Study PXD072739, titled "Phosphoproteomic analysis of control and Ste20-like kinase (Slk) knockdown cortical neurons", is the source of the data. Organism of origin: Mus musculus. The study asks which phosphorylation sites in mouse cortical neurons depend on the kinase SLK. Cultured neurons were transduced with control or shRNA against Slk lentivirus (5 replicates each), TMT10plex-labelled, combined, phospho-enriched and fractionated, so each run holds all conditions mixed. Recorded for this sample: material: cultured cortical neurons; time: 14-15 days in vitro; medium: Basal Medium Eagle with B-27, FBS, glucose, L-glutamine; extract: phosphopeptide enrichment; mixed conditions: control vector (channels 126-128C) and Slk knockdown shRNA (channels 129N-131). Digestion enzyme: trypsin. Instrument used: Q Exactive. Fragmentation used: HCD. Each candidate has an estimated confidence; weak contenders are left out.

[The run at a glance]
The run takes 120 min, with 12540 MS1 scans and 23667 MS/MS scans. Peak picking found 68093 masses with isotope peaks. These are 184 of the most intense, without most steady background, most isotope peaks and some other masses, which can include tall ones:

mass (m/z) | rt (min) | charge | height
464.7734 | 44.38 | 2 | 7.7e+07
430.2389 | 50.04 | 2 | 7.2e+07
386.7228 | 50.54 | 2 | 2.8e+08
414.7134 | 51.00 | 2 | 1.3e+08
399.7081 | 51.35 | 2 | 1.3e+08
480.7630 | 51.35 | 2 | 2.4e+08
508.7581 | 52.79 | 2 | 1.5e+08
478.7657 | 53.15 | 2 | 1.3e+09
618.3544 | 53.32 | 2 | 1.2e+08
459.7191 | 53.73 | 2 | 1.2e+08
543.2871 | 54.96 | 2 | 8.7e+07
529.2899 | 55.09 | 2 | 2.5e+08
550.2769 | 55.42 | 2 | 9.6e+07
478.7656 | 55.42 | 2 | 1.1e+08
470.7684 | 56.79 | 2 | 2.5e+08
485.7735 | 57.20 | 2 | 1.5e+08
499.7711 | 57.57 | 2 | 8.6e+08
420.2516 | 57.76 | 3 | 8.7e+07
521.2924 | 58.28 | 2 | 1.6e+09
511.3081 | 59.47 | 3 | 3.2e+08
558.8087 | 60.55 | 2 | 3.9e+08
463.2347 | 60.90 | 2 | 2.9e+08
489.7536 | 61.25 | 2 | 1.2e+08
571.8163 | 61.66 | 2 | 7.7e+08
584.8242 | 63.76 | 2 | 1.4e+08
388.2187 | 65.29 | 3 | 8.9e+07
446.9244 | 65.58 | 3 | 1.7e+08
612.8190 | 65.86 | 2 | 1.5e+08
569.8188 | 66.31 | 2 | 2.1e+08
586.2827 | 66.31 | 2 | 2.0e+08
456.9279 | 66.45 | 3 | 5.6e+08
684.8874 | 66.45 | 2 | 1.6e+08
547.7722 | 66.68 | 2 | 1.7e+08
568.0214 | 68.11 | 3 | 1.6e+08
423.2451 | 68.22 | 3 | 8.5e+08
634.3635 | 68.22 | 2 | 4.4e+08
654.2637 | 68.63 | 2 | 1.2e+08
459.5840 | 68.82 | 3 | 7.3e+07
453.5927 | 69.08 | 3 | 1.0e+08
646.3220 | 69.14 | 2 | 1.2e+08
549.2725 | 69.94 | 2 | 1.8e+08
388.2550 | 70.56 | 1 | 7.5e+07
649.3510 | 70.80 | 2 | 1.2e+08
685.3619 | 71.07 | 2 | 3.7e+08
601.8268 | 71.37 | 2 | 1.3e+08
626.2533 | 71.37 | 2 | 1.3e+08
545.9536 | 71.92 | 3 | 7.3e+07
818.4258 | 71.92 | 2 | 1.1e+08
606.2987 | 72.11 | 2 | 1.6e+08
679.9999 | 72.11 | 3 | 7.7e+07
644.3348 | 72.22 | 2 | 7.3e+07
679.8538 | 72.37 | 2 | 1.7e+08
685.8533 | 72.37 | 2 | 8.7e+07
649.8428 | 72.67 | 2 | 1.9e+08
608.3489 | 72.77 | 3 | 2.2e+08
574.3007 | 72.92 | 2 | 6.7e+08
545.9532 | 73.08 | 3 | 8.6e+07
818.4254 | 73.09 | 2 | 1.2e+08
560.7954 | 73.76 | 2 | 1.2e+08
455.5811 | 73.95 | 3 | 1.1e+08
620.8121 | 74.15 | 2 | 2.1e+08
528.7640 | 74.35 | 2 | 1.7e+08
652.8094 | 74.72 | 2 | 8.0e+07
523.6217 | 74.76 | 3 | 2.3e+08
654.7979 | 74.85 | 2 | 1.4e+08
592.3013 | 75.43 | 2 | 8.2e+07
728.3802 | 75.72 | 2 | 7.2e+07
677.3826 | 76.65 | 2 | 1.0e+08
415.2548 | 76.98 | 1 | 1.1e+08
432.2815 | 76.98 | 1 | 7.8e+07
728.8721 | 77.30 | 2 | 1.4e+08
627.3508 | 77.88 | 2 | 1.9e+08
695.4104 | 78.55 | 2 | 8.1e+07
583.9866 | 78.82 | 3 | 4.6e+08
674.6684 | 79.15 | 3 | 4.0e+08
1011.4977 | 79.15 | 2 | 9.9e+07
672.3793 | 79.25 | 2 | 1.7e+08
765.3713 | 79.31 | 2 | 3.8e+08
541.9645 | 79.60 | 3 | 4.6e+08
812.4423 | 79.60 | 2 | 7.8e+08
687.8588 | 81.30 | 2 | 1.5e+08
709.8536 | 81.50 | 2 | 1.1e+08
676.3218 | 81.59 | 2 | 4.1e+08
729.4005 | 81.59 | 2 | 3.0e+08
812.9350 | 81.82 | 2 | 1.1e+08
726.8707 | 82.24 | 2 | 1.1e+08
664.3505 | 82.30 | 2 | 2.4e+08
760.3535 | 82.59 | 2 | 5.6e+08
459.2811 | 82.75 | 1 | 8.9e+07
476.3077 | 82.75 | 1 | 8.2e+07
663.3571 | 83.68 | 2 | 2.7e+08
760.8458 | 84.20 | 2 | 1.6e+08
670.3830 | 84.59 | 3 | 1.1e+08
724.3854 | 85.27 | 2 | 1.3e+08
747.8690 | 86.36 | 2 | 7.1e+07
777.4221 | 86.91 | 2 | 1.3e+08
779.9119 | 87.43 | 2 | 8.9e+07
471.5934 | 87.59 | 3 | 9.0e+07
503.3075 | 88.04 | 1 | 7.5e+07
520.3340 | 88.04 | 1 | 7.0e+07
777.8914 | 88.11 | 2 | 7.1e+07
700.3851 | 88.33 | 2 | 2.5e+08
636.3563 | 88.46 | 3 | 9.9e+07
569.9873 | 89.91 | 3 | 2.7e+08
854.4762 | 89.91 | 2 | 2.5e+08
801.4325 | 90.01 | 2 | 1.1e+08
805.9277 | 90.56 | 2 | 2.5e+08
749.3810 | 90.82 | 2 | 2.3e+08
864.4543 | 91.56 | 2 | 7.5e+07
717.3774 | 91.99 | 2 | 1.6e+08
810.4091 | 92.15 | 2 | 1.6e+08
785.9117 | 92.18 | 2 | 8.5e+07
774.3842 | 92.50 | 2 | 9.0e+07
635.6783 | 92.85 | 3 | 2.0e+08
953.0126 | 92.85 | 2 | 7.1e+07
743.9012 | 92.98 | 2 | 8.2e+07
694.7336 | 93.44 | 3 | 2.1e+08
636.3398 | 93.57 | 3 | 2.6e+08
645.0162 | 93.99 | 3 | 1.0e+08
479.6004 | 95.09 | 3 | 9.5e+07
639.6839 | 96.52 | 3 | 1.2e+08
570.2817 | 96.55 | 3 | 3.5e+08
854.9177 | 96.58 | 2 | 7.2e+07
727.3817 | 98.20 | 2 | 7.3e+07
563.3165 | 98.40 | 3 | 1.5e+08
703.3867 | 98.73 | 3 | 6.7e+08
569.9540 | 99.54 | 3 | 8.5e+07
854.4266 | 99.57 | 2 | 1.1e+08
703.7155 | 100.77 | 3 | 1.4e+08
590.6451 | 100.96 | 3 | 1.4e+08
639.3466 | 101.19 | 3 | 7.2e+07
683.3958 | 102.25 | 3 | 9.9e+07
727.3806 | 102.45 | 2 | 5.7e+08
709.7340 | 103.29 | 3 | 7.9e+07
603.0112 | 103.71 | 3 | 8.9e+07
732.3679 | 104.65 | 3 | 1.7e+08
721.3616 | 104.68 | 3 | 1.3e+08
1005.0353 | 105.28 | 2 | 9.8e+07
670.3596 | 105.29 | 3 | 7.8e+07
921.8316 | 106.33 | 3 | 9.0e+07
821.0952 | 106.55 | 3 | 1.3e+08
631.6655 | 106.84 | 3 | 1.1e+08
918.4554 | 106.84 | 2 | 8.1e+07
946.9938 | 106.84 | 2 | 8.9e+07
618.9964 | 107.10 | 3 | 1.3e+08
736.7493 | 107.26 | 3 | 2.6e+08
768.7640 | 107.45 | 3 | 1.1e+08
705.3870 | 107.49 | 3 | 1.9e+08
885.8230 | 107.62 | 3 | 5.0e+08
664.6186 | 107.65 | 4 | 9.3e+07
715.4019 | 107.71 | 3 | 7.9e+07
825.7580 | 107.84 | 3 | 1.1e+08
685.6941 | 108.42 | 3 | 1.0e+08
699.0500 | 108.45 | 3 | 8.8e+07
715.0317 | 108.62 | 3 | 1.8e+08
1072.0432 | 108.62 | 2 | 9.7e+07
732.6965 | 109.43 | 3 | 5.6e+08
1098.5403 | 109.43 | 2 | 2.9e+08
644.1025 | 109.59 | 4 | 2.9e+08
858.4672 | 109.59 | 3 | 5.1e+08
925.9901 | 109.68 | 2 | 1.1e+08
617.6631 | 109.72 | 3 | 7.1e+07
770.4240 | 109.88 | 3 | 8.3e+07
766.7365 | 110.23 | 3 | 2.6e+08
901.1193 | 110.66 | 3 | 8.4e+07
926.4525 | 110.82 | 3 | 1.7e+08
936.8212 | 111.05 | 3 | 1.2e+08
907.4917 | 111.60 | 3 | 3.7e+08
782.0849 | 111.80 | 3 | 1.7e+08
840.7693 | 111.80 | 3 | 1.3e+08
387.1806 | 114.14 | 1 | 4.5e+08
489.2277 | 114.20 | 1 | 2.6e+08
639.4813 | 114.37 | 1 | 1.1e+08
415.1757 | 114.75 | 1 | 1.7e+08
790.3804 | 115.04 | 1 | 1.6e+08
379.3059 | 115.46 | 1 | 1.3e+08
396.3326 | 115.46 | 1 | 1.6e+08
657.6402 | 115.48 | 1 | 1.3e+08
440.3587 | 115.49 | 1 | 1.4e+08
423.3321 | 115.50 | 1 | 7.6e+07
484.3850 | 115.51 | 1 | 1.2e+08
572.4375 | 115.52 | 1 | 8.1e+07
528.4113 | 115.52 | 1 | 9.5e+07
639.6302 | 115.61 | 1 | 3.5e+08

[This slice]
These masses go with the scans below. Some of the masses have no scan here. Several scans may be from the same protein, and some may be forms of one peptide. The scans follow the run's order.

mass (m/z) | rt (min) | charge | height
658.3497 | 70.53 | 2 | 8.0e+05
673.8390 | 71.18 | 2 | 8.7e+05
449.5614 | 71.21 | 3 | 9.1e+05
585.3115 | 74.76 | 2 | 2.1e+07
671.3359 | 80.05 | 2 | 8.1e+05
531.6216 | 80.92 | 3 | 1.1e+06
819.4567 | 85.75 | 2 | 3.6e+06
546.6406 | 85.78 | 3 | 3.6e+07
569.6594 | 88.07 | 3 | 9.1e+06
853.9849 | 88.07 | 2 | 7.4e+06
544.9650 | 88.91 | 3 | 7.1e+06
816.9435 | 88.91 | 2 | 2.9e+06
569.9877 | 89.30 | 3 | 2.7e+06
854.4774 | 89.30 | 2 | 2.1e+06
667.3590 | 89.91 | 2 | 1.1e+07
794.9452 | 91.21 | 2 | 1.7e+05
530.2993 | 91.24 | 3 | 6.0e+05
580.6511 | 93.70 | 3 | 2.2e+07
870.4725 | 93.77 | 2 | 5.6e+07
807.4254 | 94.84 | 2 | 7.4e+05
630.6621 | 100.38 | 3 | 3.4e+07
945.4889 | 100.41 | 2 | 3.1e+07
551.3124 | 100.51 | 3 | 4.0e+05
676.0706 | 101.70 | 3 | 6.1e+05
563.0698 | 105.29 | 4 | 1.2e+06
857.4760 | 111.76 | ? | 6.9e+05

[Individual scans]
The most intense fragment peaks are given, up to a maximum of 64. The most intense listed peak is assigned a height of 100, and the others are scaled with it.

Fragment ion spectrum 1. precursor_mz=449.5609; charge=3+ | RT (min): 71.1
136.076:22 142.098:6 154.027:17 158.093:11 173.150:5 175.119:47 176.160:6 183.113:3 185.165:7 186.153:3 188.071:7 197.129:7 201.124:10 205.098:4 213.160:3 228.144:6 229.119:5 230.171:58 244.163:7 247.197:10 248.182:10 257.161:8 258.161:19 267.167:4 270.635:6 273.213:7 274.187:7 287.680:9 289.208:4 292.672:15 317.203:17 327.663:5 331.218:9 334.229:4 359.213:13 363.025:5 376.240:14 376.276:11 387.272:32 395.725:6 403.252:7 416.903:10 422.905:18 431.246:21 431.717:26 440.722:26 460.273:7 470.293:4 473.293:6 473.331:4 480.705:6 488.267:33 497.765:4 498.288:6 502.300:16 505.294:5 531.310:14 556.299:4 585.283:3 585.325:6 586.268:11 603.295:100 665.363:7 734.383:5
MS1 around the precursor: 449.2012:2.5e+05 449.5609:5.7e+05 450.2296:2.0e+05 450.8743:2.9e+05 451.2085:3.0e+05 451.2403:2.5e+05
Top candidate: (+229.16)-ERS(+79.97)YDLVR
Confidence in the match: 0.99
Source protein: Lysine-specific demethylase 5B (Kdm5b, Q80Y84)
Annotated peaks: 175.119 y1; 274.187 y2; 387.272 y3; 502.300 y4; 665.363 y5; 359.213 b1; 258.161 b2++; 480.705 b5++; 158.093 y1-NH3; 257.161 y2-NH3; 734.383 y6-H3PO4; 498.288 b2-NH3; 292.672 b3-H3PO4++; 431.717 b5-H3PO4++; 331.218 a1; 416.903 p-H3PO4+++; 136.076 imm Y; 230.171 intact tag

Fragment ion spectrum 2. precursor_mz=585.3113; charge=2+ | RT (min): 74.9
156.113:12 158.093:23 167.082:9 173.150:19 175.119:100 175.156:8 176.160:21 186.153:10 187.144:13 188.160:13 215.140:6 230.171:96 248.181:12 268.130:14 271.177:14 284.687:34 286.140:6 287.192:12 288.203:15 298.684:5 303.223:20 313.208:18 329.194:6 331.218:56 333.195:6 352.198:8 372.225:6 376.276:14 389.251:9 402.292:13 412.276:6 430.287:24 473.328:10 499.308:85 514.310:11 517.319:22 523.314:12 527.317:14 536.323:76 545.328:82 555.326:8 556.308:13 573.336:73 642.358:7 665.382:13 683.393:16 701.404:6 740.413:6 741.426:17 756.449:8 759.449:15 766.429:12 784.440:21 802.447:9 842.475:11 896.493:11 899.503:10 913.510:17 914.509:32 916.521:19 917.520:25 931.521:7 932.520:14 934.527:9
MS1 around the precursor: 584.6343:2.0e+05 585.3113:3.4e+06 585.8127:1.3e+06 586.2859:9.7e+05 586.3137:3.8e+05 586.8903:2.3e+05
Top candidate: (+229.16)-TVS(+79.97)PSTIR
Confidence in the match: 0.98
Source protein: Deubiquitinating protein VCPIP1 (Vcpip1, Q8CDG3)
Annotated peaks: 175.119 y1; 288.203 y2; 389.251 y3; 573.336 y5; 331.218 b1; 430.287 b2; 158.093 y1-NH3; 271.177 y2-NH3; 372.225 y3-NH3; 555.326 y5-H2O; 556.308 y5-NH3; 642.358 y6-H3PO4; 741.426 y7-H3PO4; 412.276 b2-H2O; 499.308 b3-H3PO4; 683.393 b5-H3PO4; 784.440 b6-H3PO4; 303.223 a1; 402.292 a2; 536.323 p-H3PO4++; 187.144 internal-TI-CO; 215.140 internal-TI; 268.130 internal-PST-H2O; 286.140 internal-PST; 230.171 intact tag

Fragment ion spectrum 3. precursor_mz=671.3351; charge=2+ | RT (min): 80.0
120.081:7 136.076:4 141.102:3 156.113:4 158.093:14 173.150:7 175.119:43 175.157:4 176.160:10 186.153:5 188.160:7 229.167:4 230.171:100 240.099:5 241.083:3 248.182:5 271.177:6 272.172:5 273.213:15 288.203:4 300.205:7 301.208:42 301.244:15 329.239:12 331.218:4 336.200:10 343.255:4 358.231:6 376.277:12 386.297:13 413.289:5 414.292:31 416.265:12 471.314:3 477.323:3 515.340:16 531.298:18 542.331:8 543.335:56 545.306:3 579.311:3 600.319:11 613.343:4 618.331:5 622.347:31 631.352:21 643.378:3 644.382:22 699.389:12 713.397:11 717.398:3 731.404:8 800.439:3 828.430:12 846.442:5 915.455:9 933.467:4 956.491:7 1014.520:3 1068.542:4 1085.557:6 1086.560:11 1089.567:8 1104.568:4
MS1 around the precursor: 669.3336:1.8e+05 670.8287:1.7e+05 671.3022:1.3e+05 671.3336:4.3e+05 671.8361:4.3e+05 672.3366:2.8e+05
Top candidate: (+229.16)-VSDS(+79.97)VEQLR
Confidence in the match: 0.70
Other possibilities: (+229.16)-VS(+79.97)DSVEQLR (confidence 0.25)
Positional isomers that this scan does not fully resolve.
Source protein: Mitochondrial import receptor subunit TOM34 (Tomm34, Q9CYG7)
Annotated peaks for the leading candidate: 175.119 y1; 288.203 y2; 545.306 y4; 329.239 b1; 531.298 b3; 158.093 y1-NH3; 271.177 y2-NH3; 713.397 y6-H3PO4; 915.455 y8-H3PO4; 600.319 b4-H3PO4; 699.389 b5-H3PO4; 828.430 b6-H3PO4; 956.491 b7-H3PO4; 301.244 a1; 622.347 p-H3PO4++; 230.171 intact tag

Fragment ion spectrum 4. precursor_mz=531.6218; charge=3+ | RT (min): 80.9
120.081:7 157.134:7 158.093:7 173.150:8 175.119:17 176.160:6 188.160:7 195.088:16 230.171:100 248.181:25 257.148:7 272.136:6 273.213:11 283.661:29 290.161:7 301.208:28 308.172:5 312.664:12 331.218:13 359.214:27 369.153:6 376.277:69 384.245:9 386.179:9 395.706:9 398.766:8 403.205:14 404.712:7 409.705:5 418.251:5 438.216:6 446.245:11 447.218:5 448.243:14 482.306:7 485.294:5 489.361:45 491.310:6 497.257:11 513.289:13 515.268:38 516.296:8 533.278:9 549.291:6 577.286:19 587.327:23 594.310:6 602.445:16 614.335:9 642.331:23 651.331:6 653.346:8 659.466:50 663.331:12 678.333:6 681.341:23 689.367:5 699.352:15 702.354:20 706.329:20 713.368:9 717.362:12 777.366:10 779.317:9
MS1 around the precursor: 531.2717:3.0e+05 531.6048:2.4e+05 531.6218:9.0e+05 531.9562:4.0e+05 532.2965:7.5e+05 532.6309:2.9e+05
Top candidate: (+229.16)-ESS(+79.97)PSHGLLK(+229.16)
Confidence in the match: 0.70
Other possibilities: (+229.16)-ESSPS(+79.97)HGLLK(+229.16) (confidence 0.30)
Positional isomers that this scan does not fully resolve.
Source protein: Deubiquitinating protein VCPIP1 (Vcpip1, Q8CDG3)
Annotated peaks for the leading candidate: 376.277 y1; 489.361 y2; 602.445 y3; 659.466 y4; 398.766 y5++; 359.214 b1; 446.245 b2; 515.268 b3-H3PO4; 699.352 b5-H3PO4; 779.317 b5-H2O; 447.218 b7-H3PO4++; 331.218 a1; 418.251 a2; 308.172 internal-HGL; 230.171 intact tag

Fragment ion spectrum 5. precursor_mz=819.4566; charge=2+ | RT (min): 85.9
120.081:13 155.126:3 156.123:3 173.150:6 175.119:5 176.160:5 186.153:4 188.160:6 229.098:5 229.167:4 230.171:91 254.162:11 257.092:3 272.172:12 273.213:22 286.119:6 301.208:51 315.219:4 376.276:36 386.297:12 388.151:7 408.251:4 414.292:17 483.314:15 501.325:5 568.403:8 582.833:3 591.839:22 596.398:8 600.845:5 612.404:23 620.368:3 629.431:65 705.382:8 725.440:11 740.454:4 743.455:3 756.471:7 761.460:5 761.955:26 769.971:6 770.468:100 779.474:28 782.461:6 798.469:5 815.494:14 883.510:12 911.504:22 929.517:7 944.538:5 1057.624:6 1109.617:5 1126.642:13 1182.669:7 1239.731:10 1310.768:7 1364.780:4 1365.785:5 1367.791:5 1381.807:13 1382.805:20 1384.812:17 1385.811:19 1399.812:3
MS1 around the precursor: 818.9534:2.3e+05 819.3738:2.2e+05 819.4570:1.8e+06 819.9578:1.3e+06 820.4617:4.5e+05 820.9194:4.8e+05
Top candidate: (+229.16)-AIS(+79.97)LEGEPRK(+229.16)
Confidence in the match: 0.99
Source protein: Disks large homolog 2 (Dlg2, Q91XM9)
Annotated peaks: 376.276 y1; 629.431 y3; 815.494 y5; 408.251 y5++; 944.538 y6; 1057.624 y7; 301.208 b1; 414.292 b2; 612.404 y3-NH3; 798.469 y5-NH3; 1126.642 y8-H3PO4; 1239.731 y9-H3PO4; 620.368 y9-H3PO4++; 483.314 b3-H3PO4; 596.398 b4-H3PO4; 725.440 b5-H3PO4; 782.461 b6-H3PO4; 911.504 b7-H3PO4; 582.833 b9-H3PO4++; 273.213 a1; 386.297 a2; 770.468 p-H3PO4++; 254.162 internal-PR; 230.171 intact tag

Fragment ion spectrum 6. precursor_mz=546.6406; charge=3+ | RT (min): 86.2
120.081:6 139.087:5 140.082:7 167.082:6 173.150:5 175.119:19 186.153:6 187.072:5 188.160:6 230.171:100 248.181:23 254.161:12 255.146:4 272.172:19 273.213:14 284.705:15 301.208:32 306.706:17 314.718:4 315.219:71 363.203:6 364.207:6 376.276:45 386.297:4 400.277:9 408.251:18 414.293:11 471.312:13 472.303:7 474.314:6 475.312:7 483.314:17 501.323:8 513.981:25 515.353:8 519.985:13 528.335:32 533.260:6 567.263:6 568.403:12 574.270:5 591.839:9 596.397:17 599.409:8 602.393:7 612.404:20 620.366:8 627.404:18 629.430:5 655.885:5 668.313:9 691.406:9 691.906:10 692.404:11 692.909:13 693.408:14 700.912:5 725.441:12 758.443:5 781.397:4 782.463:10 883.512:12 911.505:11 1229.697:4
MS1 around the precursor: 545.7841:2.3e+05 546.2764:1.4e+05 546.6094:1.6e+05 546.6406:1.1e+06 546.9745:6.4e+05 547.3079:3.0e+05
Same neutral mass as scan 5, in a different charge state and at about the same time. Shared peaks include scan 5's b1, b2, y1, y3 and y5++.
Top candidate: (+229.16)-AIS(+79.97)LEGEPRK(+229.16)
Confidence in the match: 0.99
Source protein: Disks large homolog 2 (Dlg2, Q91XM9)
Annotated peaks: 376.276 y1; 629.430 y3; 315.219 y3++; 408.251 y5++; 301.208 b1; 414.293 b2; 515.353 y2-NH3; 612.404 y3-NH3; 306.706 y3-NH3++; 620.366 y9-H3PO4++; 483.314 b3-H3PO4; 596.397 b4-H3PO4; 725.441 b5-H3PO4; 782.463 b6-H3PO4; 911.505 b7-H3PO4; 273.213 a1; 386.297 a2; 513.981 p-H3PO4+++; 230.171 intact tag

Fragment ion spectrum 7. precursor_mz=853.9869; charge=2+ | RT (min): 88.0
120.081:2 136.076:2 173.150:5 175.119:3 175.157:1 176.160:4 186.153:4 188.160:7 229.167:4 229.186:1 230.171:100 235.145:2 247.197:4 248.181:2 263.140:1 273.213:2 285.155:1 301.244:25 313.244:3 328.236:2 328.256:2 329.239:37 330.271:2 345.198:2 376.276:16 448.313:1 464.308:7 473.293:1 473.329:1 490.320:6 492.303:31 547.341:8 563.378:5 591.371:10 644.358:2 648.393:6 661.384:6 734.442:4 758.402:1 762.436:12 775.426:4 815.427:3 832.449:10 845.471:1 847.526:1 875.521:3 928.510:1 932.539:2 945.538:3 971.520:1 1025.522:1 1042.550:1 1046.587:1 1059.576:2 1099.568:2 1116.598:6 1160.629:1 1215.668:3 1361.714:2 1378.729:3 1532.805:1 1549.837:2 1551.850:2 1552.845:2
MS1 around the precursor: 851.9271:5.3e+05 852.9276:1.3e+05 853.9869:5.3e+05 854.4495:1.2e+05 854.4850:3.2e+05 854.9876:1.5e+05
Top candidate: (+229.16)-VYVGNLGNNGNK(+229.16)
Confidence in the match: 0.99
Source protein: Serine/arginine-rich splicing factor 3 (Srsf3, P84104)
Annotated peaks: 376.276 y1; 490.320 y2; 547.341 y3; 661.384 y4; 775.426 y5; 832.449 y6; 945.538 y7; 1059.576 y8; 1116.598 y9; 1215.668 y10; 1378.729 y11; 329.239 b1; 492.303 b2; 591.371 b3; 648.393 b4; 762.436 b5; 875.521 b6; 932.539 b7; 1046.587 b8; 1160.629 b9; 473.293 y2-NH3; 644.358 y4-NH3; 758.402 y5-NH3; 815.427 y6-NH3; 928.510 y7-NH3; 1042.550 y8-NH3; 1099.568 y9-NH3; 1361.714 y11-NH3; 301.244 a1; 464.308 a2; 563.378 a3; 734.442 a5; 847.526 a6; 845.471 p-NH3++; 235.145 internal-YV-CO; 263.140 internal-YV; 285.155 internal-GNL; 136.076 imm Y; 230.171 intact tag

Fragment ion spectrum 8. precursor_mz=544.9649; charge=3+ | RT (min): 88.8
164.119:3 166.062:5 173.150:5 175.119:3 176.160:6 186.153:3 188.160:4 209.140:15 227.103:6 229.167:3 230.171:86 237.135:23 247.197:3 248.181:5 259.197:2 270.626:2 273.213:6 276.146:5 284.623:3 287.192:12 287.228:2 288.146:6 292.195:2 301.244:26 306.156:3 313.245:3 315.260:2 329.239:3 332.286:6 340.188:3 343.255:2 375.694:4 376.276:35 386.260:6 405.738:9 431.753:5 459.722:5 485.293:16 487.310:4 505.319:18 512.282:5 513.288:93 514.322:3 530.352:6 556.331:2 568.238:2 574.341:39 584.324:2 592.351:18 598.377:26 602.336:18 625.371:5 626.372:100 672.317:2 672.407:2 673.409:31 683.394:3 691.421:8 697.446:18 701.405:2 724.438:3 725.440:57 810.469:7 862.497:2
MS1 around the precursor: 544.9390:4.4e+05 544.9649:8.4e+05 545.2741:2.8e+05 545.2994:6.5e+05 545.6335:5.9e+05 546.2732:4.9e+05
Top candidate: (+229.16)-GPELVHVS(+79.97)EK(+229.16)
Confidence in the match: 0.99
Source protein: Disks large homolog 2 (Dlg2, Q91XM9) (or a close relative)
Annotated peaks: 376.276 y1; 505.319 y2; 672.317 y3; 287.192 b1; 513.288 b3; 626.372 b4; 725.440 b5; 862.497 b6; 431.753 b6++; 487.310 y2-H2O; 574.341 y3-H3PO4; 673.409 y4-H3PO4; 810.469 y5-H3PO4; 405.738 y5-H3PO4++; 259.197 a1; 485.293 a3; 598.377 a4; 697.446 a5; 209.140 internal-VH-CO; 227.103 internal-PE; 237.135 internal-VH; 340.188 internal-PEL; 230.171 intact tag

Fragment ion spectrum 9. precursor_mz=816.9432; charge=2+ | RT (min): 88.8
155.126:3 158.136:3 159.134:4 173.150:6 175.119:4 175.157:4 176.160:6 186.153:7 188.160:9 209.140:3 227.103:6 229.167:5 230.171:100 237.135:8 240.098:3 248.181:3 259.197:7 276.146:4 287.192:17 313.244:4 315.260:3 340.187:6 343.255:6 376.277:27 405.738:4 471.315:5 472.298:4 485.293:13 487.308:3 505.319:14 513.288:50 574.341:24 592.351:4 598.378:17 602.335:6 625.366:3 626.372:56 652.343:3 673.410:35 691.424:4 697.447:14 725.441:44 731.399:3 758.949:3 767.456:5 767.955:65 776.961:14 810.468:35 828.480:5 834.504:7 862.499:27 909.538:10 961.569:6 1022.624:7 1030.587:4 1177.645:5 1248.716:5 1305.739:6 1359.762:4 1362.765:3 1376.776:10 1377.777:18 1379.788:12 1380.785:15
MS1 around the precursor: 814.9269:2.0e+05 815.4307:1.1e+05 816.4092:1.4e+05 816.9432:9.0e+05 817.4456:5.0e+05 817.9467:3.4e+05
The same neutral mass as scan 8, in a different charge state and at about the same time. The peaks in common include scan 8's b1, b3, b4, b5, b6, y1 and y2.
Top candidate: (+229.16)-GPELVHVS(+79.97)EK(+229.16)
Confidence in the match: 0.99
Source protein: Disks large homolog 2 (Dlg2, Q91XM9) (or a close relative)
Annotated peaks: 376.277 y1; 505.319 y2; 287.192 b1; 513.288 b3; 626.372 b4; 725.441 b5; 862.499 b6; 961.569 b7; 487.308 y2-H2O; 574.341 y3-H3PO4; 673.410 y4-H3PO4; 810.468 y5-H3PO4; 405.738 y5-H3PO4++; 909.538 y6-H3PO4; 1022.624 y7-H3PO4; 1248.716 y9-H3PO4; 1030.587 b8-H3PO4; 259.197 a1; 485.293 a3; 598.378 a4; 697.447 a5; 834.504 a6; 767.955 p-H3PO4++; 209.140 internal-VH-CO; 227.103 internal-PE; 237.135 internal-VH; 340.187 internal-PEL; 230.171 intact tag

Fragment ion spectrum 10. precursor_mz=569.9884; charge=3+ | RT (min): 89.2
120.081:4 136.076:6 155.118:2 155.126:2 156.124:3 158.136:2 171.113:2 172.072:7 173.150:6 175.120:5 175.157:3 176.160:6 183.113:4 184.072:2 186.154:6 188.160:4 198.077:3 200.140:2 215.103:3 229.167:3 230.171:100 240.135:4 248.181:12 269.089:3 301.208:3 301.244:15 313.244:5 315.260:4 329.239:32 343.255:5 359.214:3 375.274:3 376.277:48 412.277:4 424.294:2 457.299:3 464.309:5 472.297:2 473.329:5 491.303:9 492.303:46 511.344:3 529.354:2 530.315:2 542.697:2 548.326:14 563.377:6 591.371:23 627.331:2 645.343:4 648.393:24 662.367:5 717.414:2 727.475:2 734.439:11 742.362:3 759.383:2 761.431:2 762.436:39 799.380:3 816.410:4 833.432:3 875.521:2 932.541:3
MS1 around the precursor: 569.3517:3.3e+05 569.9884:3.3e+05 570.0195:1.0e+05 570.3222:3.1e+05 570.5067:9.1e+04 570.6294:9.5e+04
Relative to scan 7, the neutral mass is about 0.98 Da heavier. Recurring here: scan 7's b1, b2, b3, b4, b5, b6, b7 and y1. Moved by the same mass: scan 7's y2 to 491.303, y3 to 548.326, y4 to 662.367, y6 to 833.432.
Top candidate: (+229.16)-VYVGNLGNNGN(+0.98)K(+229.16)
Confidence in the match: 0.99
Source protein: Serine/arginine-rich splicing factor 3 (Srsf3, P84104)
Annotated peaks: 376.277 y1; 491.303 y2; 548.326 y3; 662.367 y4; 833.432 y6; 329.239 b1; 492.303 b2; 591.371 b3; 648.393 b4; 762.436 b5; 875.521 b6; 932.541 b7; 530.315 y3-H2O; 645.343 y4-NH3; 759.383 y5-NH3; 816.410 y6-NH3; 301.244 a1; 464.309 a2; 563.377 a3; 734.439 a5; 171.113 internal-LG; 172.072 internal-GN; 136.076 imm Y; 230.171 intact tag

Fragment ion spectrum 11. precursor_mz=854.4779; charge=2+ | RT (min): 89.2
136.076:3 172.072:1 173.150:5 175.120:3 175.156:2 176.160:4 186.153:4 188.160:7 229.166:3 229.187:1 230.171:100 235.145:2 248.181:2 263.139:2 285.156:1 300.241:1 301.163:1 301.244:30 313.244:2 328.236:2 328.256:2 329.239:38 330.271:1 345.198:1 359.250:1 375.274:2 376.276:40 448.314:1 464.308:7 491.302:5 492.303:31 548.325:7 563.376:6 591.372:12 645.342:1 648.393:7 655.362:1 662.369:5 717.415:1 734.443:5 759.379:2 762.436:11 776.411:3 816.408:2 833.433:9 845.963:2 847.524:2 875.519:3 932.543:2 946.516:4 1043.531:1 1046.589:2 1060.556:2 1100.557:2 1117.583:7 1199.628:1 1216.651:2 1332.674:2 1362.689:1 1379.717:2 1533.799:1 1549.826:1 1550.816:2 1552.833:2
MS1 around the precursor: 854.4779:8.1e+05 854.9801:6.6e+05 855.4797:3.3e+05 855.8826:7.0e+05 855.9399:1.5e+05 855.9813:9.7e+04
Same neutral mass as scan 10, in a different charge state and at about the same time. Shared peaks include that scan's b5, b6, b7, y1, y2, y3, y4 and y6.
Top candidate: (+229.16)-VYVGNLGNNGN(+0.98)K(+229.16)
Confidence in the match: 0.99
Source protein: Serine/arginine-rich splicing factor 3 (Srsf3, P84104)
Annotated peaks: 376.276 y1; 491.302 y2; 548.325 y3; 662.369 y4; 776.411 y5; 833.433 y6; 946.516 y7; 1060.556 y8; 1117.583 y9; 1216.651 y10; 1379.717 y11; 329.239 b1; 492.303 b2; 591.372 b3; 648.393 b4; 762.436 b5; 875.519 b6; 932.543 b7; 1046.589 b8; 1332.674 b11; 359.250 y1-NH3; 645.342 y4-NH3; 759.379 y5-NH3; 816.408 y6-NH3; 1043.531 y8-NH3; 1100.557 y9-NH3; 1362.689 y11-NH3; 301.244 a1; 464.308 a2; 563.376 a3; 734.443 a5; 847.524 a6; 845.963 p-NH3++; 172.072 internal-GN; 235.145 internal-YV-CO; 263.139 internal-YV; 285.156 internal-GNL; 136.076 imm Y; 230.171 intact tag

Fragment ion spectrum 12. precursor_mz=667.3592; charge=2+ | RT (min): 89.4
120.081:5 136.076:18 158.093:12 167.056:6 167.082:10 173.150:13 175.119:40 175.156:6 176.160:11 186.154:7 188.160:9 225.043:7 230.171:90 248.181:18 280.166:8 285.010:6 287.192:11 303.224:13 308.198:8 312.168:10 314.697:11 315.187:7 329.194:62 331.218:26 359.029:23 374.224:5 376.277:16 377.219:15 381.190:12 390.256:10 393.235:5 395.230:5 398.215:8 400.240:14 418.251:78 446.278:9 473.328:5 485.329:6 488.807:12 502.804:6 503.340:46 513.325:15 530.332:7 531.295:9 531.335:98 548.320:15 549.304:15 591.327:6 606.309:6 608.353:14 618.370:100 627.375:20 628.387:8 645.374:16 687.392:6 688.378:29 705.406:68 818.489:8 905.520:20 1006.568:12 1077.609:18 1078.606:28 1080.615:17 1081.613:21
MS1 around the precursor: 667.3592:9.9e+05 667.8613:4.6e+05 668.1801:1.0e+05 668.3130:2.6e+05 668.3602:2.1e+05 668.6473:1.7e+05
Top candidate: (+229.16)-TSLPPIS(+79.97)PGR
Confidence in the match: 0.99
Source protein: Disks large homolog 2 (Dlg2, Q91XM9)
Annotated peaks: 175.119 y1; 329.194 y3; 331.218 b1; 418.251 b2; 531.335 b3; 628.387 b4; 158.093 y1-NH3; 312.168 y3-NH3; 398.215 y4-H3PO4; 608.353 y6-H3PO4; 705.406 y7-H3PO4; 818.489 y8-H3PO4; 905.520 y9-H3PO4; 400.240 b2-H2O; 513.325 b3-H2O; 303.224 a1; 390.256 a2; 503.340 a3; 618.370 p-H3PO4++; 308.198 internal-LPP; 395.230 internal-SLPP; 230.171 intact tag

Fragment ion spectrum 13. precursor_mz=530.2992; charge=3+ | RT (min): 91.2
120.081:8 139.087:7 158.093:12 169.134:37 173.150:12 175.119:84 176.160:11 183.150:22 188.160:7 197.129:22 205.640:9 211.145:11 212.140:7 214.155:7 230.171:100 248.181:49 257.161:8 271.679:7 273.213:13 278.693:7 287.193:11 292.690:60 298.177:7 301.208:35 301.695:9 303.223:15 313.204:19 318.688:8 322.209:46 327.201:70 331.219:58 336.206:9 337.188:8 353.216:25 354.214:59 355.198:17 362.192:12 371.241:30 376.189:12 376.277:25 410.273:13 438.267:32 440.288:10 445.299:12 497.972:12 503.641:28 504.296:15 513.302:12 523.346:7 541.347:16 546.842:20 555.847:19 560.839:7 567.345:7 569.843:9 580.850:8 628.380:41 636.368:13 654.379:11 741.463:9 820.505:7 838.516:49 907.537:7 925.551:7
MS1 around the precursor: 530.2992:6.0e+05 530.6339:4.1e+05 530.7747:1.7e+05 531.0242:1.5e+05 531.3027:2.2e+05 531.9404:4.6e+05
Top candidate: (+229.16)-TPRS(+79.97)PLSGIPVR
Confidence in the match: 0.99
Source protein: Cytospin-B (Specc1, Q5SXY1)
Annotated peaks: 175.119 y1; 371.241 y3; 541.347 y5; 628.380 y6; 741.463 y7; 838.516 y8; 331.219 b1; 292.690 b3++; 376.189 b4++; 158.093 y1-NH3; 257.161 y2-NH3; 354.214 y3-NH3; 820.505 y8-H2O; 907.537 y9-H3PO4; 580.850 y11-H3PO4++; 567.345 b3-NH3; 327.201 b4-H3PO4++; 504.296 b8-H3PO4++; 560.839 b9-H3PO4++; 303.223 a1; 169.134 internal-PV-CO; 183.150 internal-PL-CO; 197.129 internal-PV; 211.145 internal-PL; 298.177 internal-PLS; 355.198 internal-PLSG; 230.171 intact tag

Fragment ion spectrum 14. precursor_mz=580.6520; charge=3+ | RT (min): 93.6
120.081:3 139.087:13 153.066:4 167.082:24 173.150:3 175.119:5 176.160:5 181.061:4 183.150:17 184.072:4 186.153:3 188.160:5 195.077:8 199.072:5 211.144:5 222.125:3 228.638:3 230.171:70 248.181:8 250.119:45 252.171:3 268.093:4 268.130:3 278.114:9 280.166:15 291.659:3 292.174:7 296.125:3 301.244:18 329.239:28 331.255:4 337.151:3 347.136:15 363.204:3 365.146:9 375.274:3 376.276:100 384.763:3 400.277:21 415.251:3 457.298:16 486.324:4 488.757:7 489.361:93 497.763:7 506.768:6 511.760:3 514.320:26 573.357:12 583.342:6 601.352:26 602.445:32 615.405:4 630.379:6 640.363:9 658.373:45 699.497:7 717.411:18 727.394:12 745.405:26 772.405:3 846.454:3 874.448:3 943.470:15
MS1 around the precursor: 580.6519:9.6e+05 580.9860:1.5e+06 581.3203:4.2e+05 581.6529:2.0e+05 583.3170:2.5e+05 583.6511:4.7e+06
Top candidate: (+229.16)-VAGGSGSES(+79.97)PLLK(+229.16)
Confidence in the match: 0.99
Source protein: Phosphatidylserine synthase 2 (Ptdss2, Q9Z1X2)
Annotated peaks: 376.276 y1; 489.361 y2; 602.445 y3; 699.497 y4; 329.239 b1; 400.277 b2; 457.298 b3; 514.320 b4; 601.352 b5; 658.373 b6; 745.405 b7; 874.448 b8; 384.763 y5-H3PO4++; 583.342 b5-H2O; 640.363 b6-H2O; 727.394 b7-H2O; 943.470 b9-H3PO4; 301.244 a1; 486.324 a4; 573.357 a5; 630.379 a6; 717.411 a7; 846.454 a8; 183.150 internal-PL-CO; 211.144 internal-PL; 230.171 intact tag

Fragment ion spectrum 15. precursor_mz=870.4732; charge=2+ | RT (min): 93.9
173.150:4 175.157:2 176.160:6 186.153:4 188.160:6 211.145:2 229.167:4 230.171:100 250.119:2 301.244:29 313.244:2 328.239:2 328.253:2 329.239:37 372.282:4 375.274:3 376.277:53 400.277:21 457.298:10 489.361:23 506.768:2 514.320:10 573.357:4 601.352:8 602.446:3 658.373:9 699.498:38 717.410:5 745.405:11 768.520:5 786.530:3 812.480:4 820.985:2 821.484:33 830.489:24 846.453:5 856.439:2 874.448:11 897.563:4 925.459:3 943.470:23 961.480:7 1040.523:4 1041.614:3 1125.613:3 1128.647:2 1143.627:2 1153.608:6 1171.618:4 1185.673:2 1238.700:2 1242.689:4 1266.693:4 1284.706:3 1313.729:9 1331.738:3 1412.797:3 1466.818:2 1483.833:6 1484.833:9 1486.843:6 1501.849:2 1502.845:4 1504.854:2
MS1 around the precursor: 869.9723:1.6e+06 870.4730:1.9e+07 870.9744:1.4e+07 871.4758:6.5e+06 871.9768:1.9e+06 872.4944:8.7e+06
Same neutral mass as scan 14, at another charge and at about the same time. Recurring here: scan 14's b5, b6, b7, b8, y1, y2, y3 and y4.
Top candidate: (+229.16)-VAGGSGSES(+79.97)PLLK(+229.16)
Confidence in the match: 0.99
Source protein: Phosphatidylserine synthase 2 (Ptdss2, Q9Z1X2)
Annotated peaks: 376.277 y1; 489.361 y2; 602.446 y3; 699.498 y4; 329.239 b1; 400.277 b2; 457.298 b3; 514.320 b4; 601.352 b5; 658.373 b6; 745.405 b7; 874.448 b8; 768.520 y5-H3PO4; 897.563 y6-H3PO4; 1041.614 y8-H3PO4; 1128.647 y9-H3PO4; 1185.673 y10-H3PO4; 1242.689 y11-H3PO4; 1313.729 y12-H3PO4; 856.439 b8-H2O; 943.470 b9-H3PO4; 1040.523 b10-H3PO4; 1153.608 b11-H3PO4; 1266.693 b12-H3PO4; 301.244 a1; 372.282 a2; 573.357 a5; 717.410 a7; 846.453 a8; 821.484 p-H3PO4++; 211.145 internal-PL; 230.171 intact tag

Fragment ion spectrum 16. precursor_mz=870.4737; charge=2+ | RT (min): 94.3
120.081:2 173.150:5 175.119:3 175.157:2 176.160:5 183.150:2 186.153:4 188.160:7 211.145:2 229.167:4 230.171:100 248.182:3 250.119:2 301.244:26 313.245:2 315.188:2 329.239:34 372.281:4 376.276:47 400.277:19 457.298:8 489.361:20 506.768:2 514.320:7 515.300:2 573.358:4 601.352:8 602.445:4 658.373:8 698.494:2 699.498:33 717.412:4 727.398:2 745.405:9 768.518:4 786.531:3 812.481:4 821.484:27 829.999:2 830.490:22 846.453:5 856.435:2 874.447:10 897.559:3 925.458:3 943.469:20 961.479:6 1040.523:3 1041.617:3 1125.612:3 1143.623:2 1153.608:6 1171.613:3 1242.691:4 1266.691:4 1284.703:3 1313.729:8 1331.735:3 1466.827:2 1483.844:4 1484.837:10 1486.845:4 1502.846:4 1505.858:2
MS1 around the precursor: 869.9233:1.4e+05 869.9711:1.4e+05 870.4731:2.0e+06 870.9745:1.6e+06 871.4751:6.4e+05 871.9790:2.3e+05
Same precursor as scan 15 and at about the same time. Shared peaks include that scan's b5, b6, b7, b8, y1, y2, y3 and y4.
Top candidate: (+229.16)-VAGGSGSES(+79.97)PLLK(+229.16)
Confidence in the match: 0.99
Source protein: Phosphatidylserine synthase 2 (Ptdss2, Q9Z1X2)
Annotated peaks: 376.276 y1; 489.361 y2; 602.445 y3; 699.498 y4; 329.239 b1; 400.277 b2; 457.298 b3; 514.320 b4; 601.352 b5; 658.373 b6; 745.405 b7; 874.447 b8; 768.518 y5-H3PO4; 897.559 y6-H3PO4; 1041.617 y8-H3PO4; 1242.691 y11-H3PO4; 1313.729 y12-H3PO4; 727.398 b7-H2O; 856.435 b8-H2O; 943.469 b9-H3PO4; 1040.523 b10-H3PO4; 1153.608 b11-H3PO4; 1266.691 b12-H3PO4; 301.244 a1; 372.281 a2; 573.358 a5; 717.412 a7; 846.453 a8; 821.484 p-H3PO4++; 183.150 internal-PL-CO; 211.145 internal-PL; 230.171 intact tag

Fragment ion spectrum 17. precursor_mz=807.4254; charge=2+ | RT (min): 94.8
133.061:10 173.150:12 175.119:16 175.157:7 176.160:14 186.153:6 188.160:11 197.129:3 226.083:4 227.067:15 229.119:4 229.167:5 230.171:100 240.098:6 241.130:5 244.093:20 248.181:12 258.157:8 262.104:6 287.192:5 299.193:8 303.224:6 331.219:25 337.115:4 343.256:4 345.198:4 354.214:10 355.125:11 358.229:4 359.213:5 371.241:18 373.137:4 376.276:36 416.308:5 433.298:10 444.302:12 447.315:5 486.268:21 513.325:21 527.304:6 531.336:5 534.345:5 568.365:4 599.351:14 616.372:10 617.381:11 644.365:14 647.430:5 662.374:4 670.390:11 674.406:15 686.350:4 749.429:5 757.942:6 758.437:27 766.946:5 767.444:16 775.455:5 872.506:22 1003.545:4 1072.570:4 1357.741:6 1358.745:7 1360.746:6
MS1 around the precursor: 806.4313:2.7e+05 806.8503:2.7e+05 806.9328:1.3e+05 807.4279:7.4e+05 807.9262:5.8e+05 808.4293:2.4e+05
Top candidate: (+229.16)-TLS(+79.97)MPTGPSGK(+229.16)
Confidence in the match: 0.99
Source protein: Guanine nucleotide exchange factor subunit RIC1 (Ric1, Q69ZJ7)
Annotated peaks: 376.276 y1; 433.298 y2; 617.381 y4; 674.406 y5; 775.455 y6; 872.506 y7; 1003.545 y8; 331.219 b1; 444.302 b2; 1072.570 y9-H3PO4; 513.325 b3-H3PO4; 644.365 b4-H3PO4; 303.224 a1; 416.308 a2; 758.437 p-H3PO4++; 230.171 intact tag

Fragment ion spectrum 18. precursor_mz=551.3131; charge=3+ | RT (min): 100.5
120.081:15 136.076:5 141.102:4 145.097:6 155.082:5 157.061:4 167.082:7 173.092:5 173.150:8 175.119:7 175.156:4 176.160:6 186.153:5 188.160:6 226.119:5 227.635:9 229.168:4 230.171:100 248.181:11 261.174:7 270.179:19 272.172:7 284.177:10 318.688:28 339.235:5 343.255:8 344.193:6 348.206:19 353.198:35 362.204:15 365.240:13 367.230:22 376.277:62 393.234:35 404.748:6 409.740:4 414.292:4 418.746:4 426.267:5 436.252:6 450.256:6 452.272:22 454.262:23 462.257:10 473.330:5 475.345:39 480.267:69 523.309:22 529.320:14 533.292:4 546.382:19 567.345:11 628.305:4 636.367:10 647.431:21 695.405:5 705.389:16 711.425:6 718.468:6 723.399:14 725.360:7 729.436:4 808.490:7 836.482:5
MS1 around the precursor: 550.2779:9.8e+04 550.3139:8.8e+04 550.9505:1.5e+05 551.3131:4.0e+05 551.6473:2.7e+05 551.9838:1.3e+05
Top candidate: (+229.16)-HSLS(+79.97)SLATAVK(+229.16)
Confidence in the match: 0.95
Source protein: Lysine-specific demethylase 5B (Kdm5b, Q80Y84)
Annotated peaks: 376.277 y1; 475.345 y2; 546.382 y3; 647.431 y4; 718.468 y5; 367.230 b1; 454.262 b2; 227.635 b2++; 567.345 b3; 284.177 b3++; 436.252 b2-H2O; 636.367 b4-H3PO4; 318.688 b4-H3PO4++; 723.399 b5-H3PO4; 362.204 b5-H3PO4++; 836.482 b6-H3PO4; 418.746 b6-H3PO4++; 339.235 a1; 426.267 a2; 230.171 intact tag

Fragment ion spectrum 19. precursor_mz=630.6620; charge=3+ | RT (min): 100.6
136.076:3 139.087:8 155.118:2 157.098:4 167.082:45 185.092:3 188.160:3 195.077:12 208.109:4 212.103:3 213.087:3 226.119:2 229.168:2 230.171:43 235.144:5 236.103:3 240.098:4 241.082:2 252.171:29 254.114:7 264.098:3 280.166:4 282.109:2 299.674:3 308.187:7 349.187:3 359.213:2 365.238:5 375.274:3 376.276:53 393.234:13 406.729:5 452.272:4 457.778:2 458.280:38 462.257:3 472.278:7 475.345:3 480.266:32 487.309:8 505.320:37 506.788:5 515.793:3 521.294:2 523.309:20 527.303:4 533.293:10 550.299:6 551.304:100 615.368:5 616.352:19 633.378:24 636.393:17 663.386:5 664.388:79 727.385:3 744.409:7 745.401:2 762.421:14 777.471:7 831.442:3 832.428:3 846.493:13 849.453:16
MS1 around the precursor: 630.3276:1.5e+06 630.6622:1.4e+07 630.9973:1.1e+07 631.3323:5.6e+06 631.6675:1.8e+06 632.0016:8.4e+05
Top candidate: (+229.16)-YSALLS(+79.97)PSEQEK(+229.16)
Confidence in the match: 0.99
Source protein: Arf-GAP with coiled-coil, ANK repeat and PH domain-containing protein 2 (Acap2, Q6ZQK5)
Annotated peaks: 376.276 y1; 505.320 y2; 633.378 y3; 762.421 y4; 849.453 y5; 393.234 b1; 480.266 b2; 551.304 b3; 664.388 b4; 777.471 b5; 487.309 y2-H2O; 615.368 y3-H2O; 616.352 y3-NH3; 308.187 y3-H2O++; 744.409 y4-H2O; 745.401 y4-NH3; 831.442 y5-H2O; 832.428 y5-NH3; 462.257 b2-H2O; 533.293 b3-H2O; 846.493 b6-H3PO4; 365.238 a1; 452.272 a2; 523.309 a3; 636.393 a4; 157.098 internal-PS-CO; 167.082 internal-PS-H2O; 185.092 internal-PS; 136.076 imm Y; 230.171 intact tag

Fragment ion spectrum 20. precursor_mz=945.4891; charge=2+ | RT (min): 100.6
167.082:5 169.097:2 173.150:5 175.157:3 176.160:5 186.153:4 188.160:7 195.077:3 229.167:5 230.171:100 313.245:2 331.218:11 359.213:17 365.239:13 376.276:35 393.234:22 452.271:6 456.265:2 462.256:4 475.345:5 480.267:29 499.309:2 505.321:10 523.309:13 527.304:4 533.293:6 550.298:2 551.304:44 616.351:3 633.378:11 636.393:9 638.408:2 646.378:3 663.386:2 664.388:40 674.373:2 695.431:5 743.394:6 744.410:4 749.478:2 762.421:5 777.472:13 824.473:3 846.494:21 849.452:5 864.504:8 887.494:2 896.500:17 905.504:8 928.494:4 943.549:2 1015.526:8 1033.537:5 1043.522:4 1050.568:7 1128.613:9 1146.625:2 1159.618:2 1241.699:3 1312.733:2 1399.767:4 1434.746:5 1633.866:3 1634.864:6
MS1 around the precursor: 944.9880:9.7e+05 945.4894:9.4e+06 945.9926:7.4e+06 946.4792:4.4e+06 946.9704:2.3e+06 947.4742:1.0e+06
The same neutral mass as scan 19, in a different charge state and at about the same time. Shared peaks include that scan's b3, b4, b5, y1, y2, y3, y4 and y5.
Top candidate: (+229.16)-YSALLS(+79.97)PSEQEK(+229.16)
Confidence in the match: 0.80
Other possibilities: (+229.16)-YSALLSPS(+79.97)EQEK(+229.16) (confidence 0.15)
Positional isomers that this scan does not fully resolve.
Source protein: Arf-GAP with coiled-coil, ANK repeat and PH domain-containing protein 2 (Acap2, Q6ZQK5)
Annotated peaks for the leading candidate: 376.276 y1; 505.321 y2; 633.378 y3; 762.421 y4; 849.452 y5; 393.234 b1; 480.267 b2; 551.304 b3; 664.388 b4; 777.472 b5; 616.351 y3-NH3; 744.410 y4-H2O; 928.494 y6-H2O; 1015.526 y7-H3PO4; 1128.613 y8-H3PO4; 1241.699 y9-H3PO4; 1312.733 y10-H3PO4; 1399.767 y11-H3PO4; 462.256 b2-H2O; 533.293 b3-H2O; 646.378 b4-H2O; 846.494 b6-H3PO4; 943.549 b7-H3PO4; 1159.618 b9-H3PO4; 365.239 a1; 452.271 a2; 523.309 a3; 636.393 a4; 749.478 a5; 896.500 p-H3PO4++; 230.171 intact tag

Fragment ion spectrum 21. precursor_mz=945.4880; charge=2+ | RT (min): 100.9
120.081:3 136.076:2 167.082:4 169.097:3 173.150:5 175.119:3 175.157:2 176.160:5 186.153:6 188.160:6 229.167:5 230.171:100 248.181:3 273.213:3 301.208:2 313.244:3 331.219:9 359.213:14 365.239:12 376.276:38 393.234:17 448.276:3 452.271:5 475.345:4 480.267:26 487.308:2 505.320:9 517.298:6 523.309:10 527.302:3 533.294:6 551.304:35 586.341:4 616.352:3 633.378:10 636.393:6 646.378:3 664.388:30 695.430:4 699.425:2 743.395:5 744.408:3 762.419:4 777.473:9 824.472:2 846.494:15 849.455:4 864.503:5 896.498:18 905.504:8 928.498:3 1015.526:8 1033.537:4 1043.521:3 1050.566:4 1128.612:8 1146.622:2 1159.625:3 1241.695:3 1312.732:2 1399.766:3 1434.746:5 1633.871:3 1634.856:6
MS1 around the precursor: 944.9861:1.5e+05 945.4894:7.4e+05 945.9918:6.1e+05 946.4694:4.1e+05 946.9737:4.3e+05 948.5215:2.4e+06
Same neutral mass as scan 19, at another charge and at about the same time. Recurring here: that scan's b3, b4, b5, y1, y2, y3, y4 and y5.
Top candidate: (+229.16)-YSALLS(+79.97)PSEQEK(+229.16)
Confidence in the match: 0.75
Other possibilities: (+229.16)-YSALLSPS(+79.97)EQEK(+229.16) (confidence 0.20)
Positional isomers that this scan does not fully resolve.
Source protein: Arf-GAP with coiled-coil, ANK repeat and PH domain-containing protein 2 (Acap2, Q6ZQK5)
Annotated peaks for the leading candidate: 376.276 y1; 505.320 y2; 633.378 y3; 762.419 y4; 849.455 y5; 393.234 b1; 480.267 b2; 551.304 b3; 664.388 b4; 777.473 b5; 487.308 y2-H2O; 616.352 y3-NH3; 744.408 y4-H2O; 928.498 y6-H2O; 1015.526 y7-H3PO4; 1128.612 y8-H3PO4; 1241.695 y9-H3PO4; 1312.732 y10-H3PO4; 1399.766 y11-H3PO4; 533.294 b3-H2O; 646.378 b4-H2O; 846.494 b6-H3PO4; 1159.625 b9-H3PO4; 365.239 a1; 452.271 a2; 523.309 a3; 636.393 a4; 896.498 p-H3PO4++; 136.076 imm Y; 230.171 intact tag

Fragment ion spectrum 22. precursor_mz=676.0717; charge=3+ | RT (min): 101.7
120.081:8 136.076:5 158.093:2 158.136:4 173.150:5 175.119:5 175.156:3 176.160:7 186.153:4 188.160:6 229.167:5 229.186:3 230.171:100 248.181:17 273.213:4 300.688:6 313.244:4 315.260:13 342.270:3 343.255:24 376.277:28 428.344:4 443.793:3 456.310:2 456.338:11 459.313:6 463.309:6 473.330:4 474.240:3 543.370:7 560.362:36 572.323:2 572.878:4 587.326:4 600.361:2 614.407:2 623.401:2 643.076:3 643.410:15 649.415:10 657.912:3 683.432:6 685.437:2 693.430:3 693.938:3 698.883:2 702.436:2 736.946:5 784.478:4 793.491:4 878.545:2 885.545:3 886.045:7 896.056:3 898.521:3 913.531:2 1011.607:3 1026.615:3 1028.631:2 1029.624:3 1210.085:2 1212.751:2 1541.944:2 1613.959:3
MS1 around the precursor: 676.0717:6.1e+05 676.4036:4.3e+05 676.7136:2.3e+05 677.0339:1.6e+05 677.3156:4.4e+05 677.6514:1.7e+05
Top candidate: (+229.16)-LLSAS(+79.97)TGGLK(+229.16)PSK(+229.16)
Confidence in the match: 0.98
Source protein: Cytospin-B (Specc1, Q5SXY1)
Annotated peaks: 376.277 y1; 463.309 y2; 560.362 y3; 459.313 y4++; 572.878 y7++; 623.401 y8++; 343.255 b1; 456.338 b2; 543.370 b3; 614.407 b4; 657.912 y9-H3PO4++; 693.430 y10-H3PO4++; 736.946 y11-H3PO4++; 793.491 y12-H3PO4++; 683.432 b5-H3PO4; 784.478 b6-H3PO4; 898.521 b8-H3PO4; 1011.607 b9-H3PO4; 315.260 a1; 428.344 a2; 643.410 p-H3PO4+++; 230.171 intact tag; 693.938 y10-H3PO4++ iso1

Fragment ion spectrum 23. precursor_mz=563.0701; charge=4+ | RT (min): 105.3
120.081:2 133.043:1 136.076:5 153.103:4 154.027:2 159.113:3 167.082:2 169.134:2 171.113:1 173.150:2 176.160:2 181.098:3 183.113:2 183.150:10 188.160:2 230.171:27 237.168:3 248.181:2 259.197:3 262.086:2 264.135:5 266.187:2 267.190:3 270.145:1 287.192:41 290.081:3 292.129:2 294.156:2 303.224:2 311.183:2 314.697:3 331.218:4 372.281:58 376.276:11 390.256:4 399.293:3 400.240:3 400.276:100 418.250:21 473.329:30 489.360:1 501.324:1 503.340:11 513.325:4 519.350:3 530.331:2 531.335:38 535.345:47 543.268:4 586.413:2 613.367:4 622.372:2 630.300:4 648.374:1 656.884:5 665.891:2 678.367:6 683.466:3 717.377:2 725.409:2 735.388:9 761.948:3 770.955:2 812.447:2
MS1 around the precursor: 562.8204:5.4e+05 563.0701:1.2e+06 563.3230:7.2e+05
Top candidate: (+229.16)-TSLPPISPGRYS(+79.97)PIPK(+229.16) with an M+1 precursor
Confidence in the match: 0.55
Other possibilities: (+229.16)-TSLPPIS(+79.97)PGRYSPIPK(+229.16) with an M+1 precursor (confidence 0.45)
Positional isomers that this scan does not fully resolve.
Source protein: Disks large homolog 2 (Dlg2, Q91XM9)
Annotated peaks for the leading candidate: 376.276 y1; 473.329 y2; 237.168 y2++; 586.413 y3; 683.466 y4; 331.218 b1; 418.250 b2; 531.335 b3; 613.367 y9-H3PO4++; 656.884 y10-H3PO4++; 761.948 y12-H3PO4++; 400.240 b2-H2O; 513.325 b3-H2O; 303.224 a1; 390.256 a2; 503.340 a3; 311.183 internal-PGR; 136.076 imm Y; 230.171 intact tag

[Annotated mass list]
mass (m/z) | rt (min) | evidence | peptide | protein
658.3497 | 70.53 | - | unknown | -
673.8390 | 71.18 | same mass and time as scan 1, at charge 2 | (+229.16)-ERS(+79.97)YDLVR | Kdm5b
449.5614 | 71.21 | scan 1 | (+229.16)-ERS(+79.97)YDLVR | Kdm5b
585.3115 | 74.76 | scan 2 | (+229.16)-TVS(+79.97)PSTIR | Vcpip1
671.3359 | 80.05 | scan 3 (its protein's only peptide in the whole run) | (+229.16)-VSDS(+79.97)VEQLR (site uncertain) | Tomm34 (rests on one peptide)
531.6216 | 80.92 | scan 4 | (+229.16)-ESS(+79.97)PSHGLLK(+229.16) (site uncertain) | Vcpip1
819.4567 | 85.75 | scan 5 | (+229.16)-AIS(+79.97)LEGEPRK(+229.16) | Dlg2
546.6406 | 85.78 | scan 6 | (+229.16)-AIS(+79.97)LEGEPRK(+229.16) | Dlg2
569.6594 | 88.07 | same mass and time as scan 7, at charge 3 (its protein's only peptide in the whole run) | (+229.16)-VYVGNLGNNGNK(+229.16) | Srsf3 (rests on one peptide)
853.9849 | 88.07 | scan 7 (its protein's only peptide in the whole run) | (+229.16)-VYVGNLGNNGNK(+229.16) | Srsf3 (rests on one peptide)
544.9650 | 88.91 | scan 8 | (+229.16)-GPELVHVS(+79.97)EK(+229.16) | Dlg2 (or a close relative)
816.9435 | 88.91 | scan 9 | (+229.16)-GPELVHVS(+79.97)EK(+229.16) | Dlg2 (or a close relative)
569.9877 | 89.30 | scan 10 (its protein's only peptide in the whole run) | (+229.16)-VYVGNLGNNGN(+0.98)K(+229.16) | Srsf3 (rests on one peptide)
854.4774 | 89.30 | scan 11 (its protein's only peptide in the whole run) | (+229.16)-VYVGNLGNNGN(+0.98)K(+229.16) | Srsf3 (rests on one peptide)
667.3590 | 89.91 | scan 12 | (+229.16)-TSLPPIS(+79.97)PGR | Dlg2
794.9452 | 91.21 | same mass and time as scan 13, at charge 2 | (+229.16)-TPRS(+79.97)PLSGIPVR | Specc1
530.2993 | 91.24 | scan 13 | (+229.16)-TPRS(+79.97)PLSGIPVR | Specc1
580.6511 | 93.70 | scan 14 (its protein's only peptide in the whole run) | (+229.16)-VAGGSGSES(+79.97)PLLK(+229.16) | Ptdss2 (rests on one peptide)
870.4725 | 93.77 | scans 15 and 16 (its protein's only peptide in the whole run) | (+229.16)-VAGGSGSES(+79.97)PLLK(+229.16) | Ptdss2 (rests on one peptide)
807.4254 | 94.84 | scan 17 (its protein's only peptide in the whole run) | (+229.16)-TLS(+79.97)MPTGPSGK(+229.16) | Ric1 (rests on one peptide)
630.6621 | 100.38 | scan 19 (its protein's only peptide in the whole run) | (+229.16)-YSALLS(+79.97)PSEQEK(+229.16) | Acap2 (rests on one peptide)
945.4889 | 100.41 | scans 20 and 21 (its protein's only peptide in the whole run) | (+229.16)-YSALLS(+79.97)PSEQEK(+229.16) (site uncertain) | Acap2 (rests on one peptide)
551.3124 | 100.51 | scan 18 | (+229.16)-HSLS(+79.97)SLATAVK(+229.16) | Kdm5b
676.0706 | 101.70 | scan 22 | (+229.16)-LLSAS(+79.97)TGGLK(+229.16)PSK(+229.16) | Specc1
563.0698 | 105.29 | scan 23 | (+229.16)-TSLPPISPGRYS(+79.97)PIPK(+229.16) with an M+1 precursor (site uncertain) | Dlg2
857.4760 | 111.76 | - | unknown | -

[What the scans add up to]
- Scans 1 and 18: 2 peptides of Lysine-specific demethylase 5B (Kdm5b, Q80Y84). These scans cover residues 985-995 and 1454-1461 of its 1544 residues.
- Scans 2 and 4: 2 peptides of Deubiquitinating protein VCPIP1 (Vcpip1, Q8CDG3). These scans cover residues 744-751 and 995-1004 of its 1220 residues.
- Scans 5, 6, 8, 9, 12 and 23: 4 peptides of Disks large homolog 2 (Dlg2, Q91XM9). These scans cover residues 38-47, 317-332 and 412-421 of its 852 residues. 1 of the peptides could also come from a close relative.
- Scans 13 and 22: 2 peptides of Cytospin-B (Specc1, Q5SXY1). These scans cover residues 844-855 and 931-943 of its 1067 residues.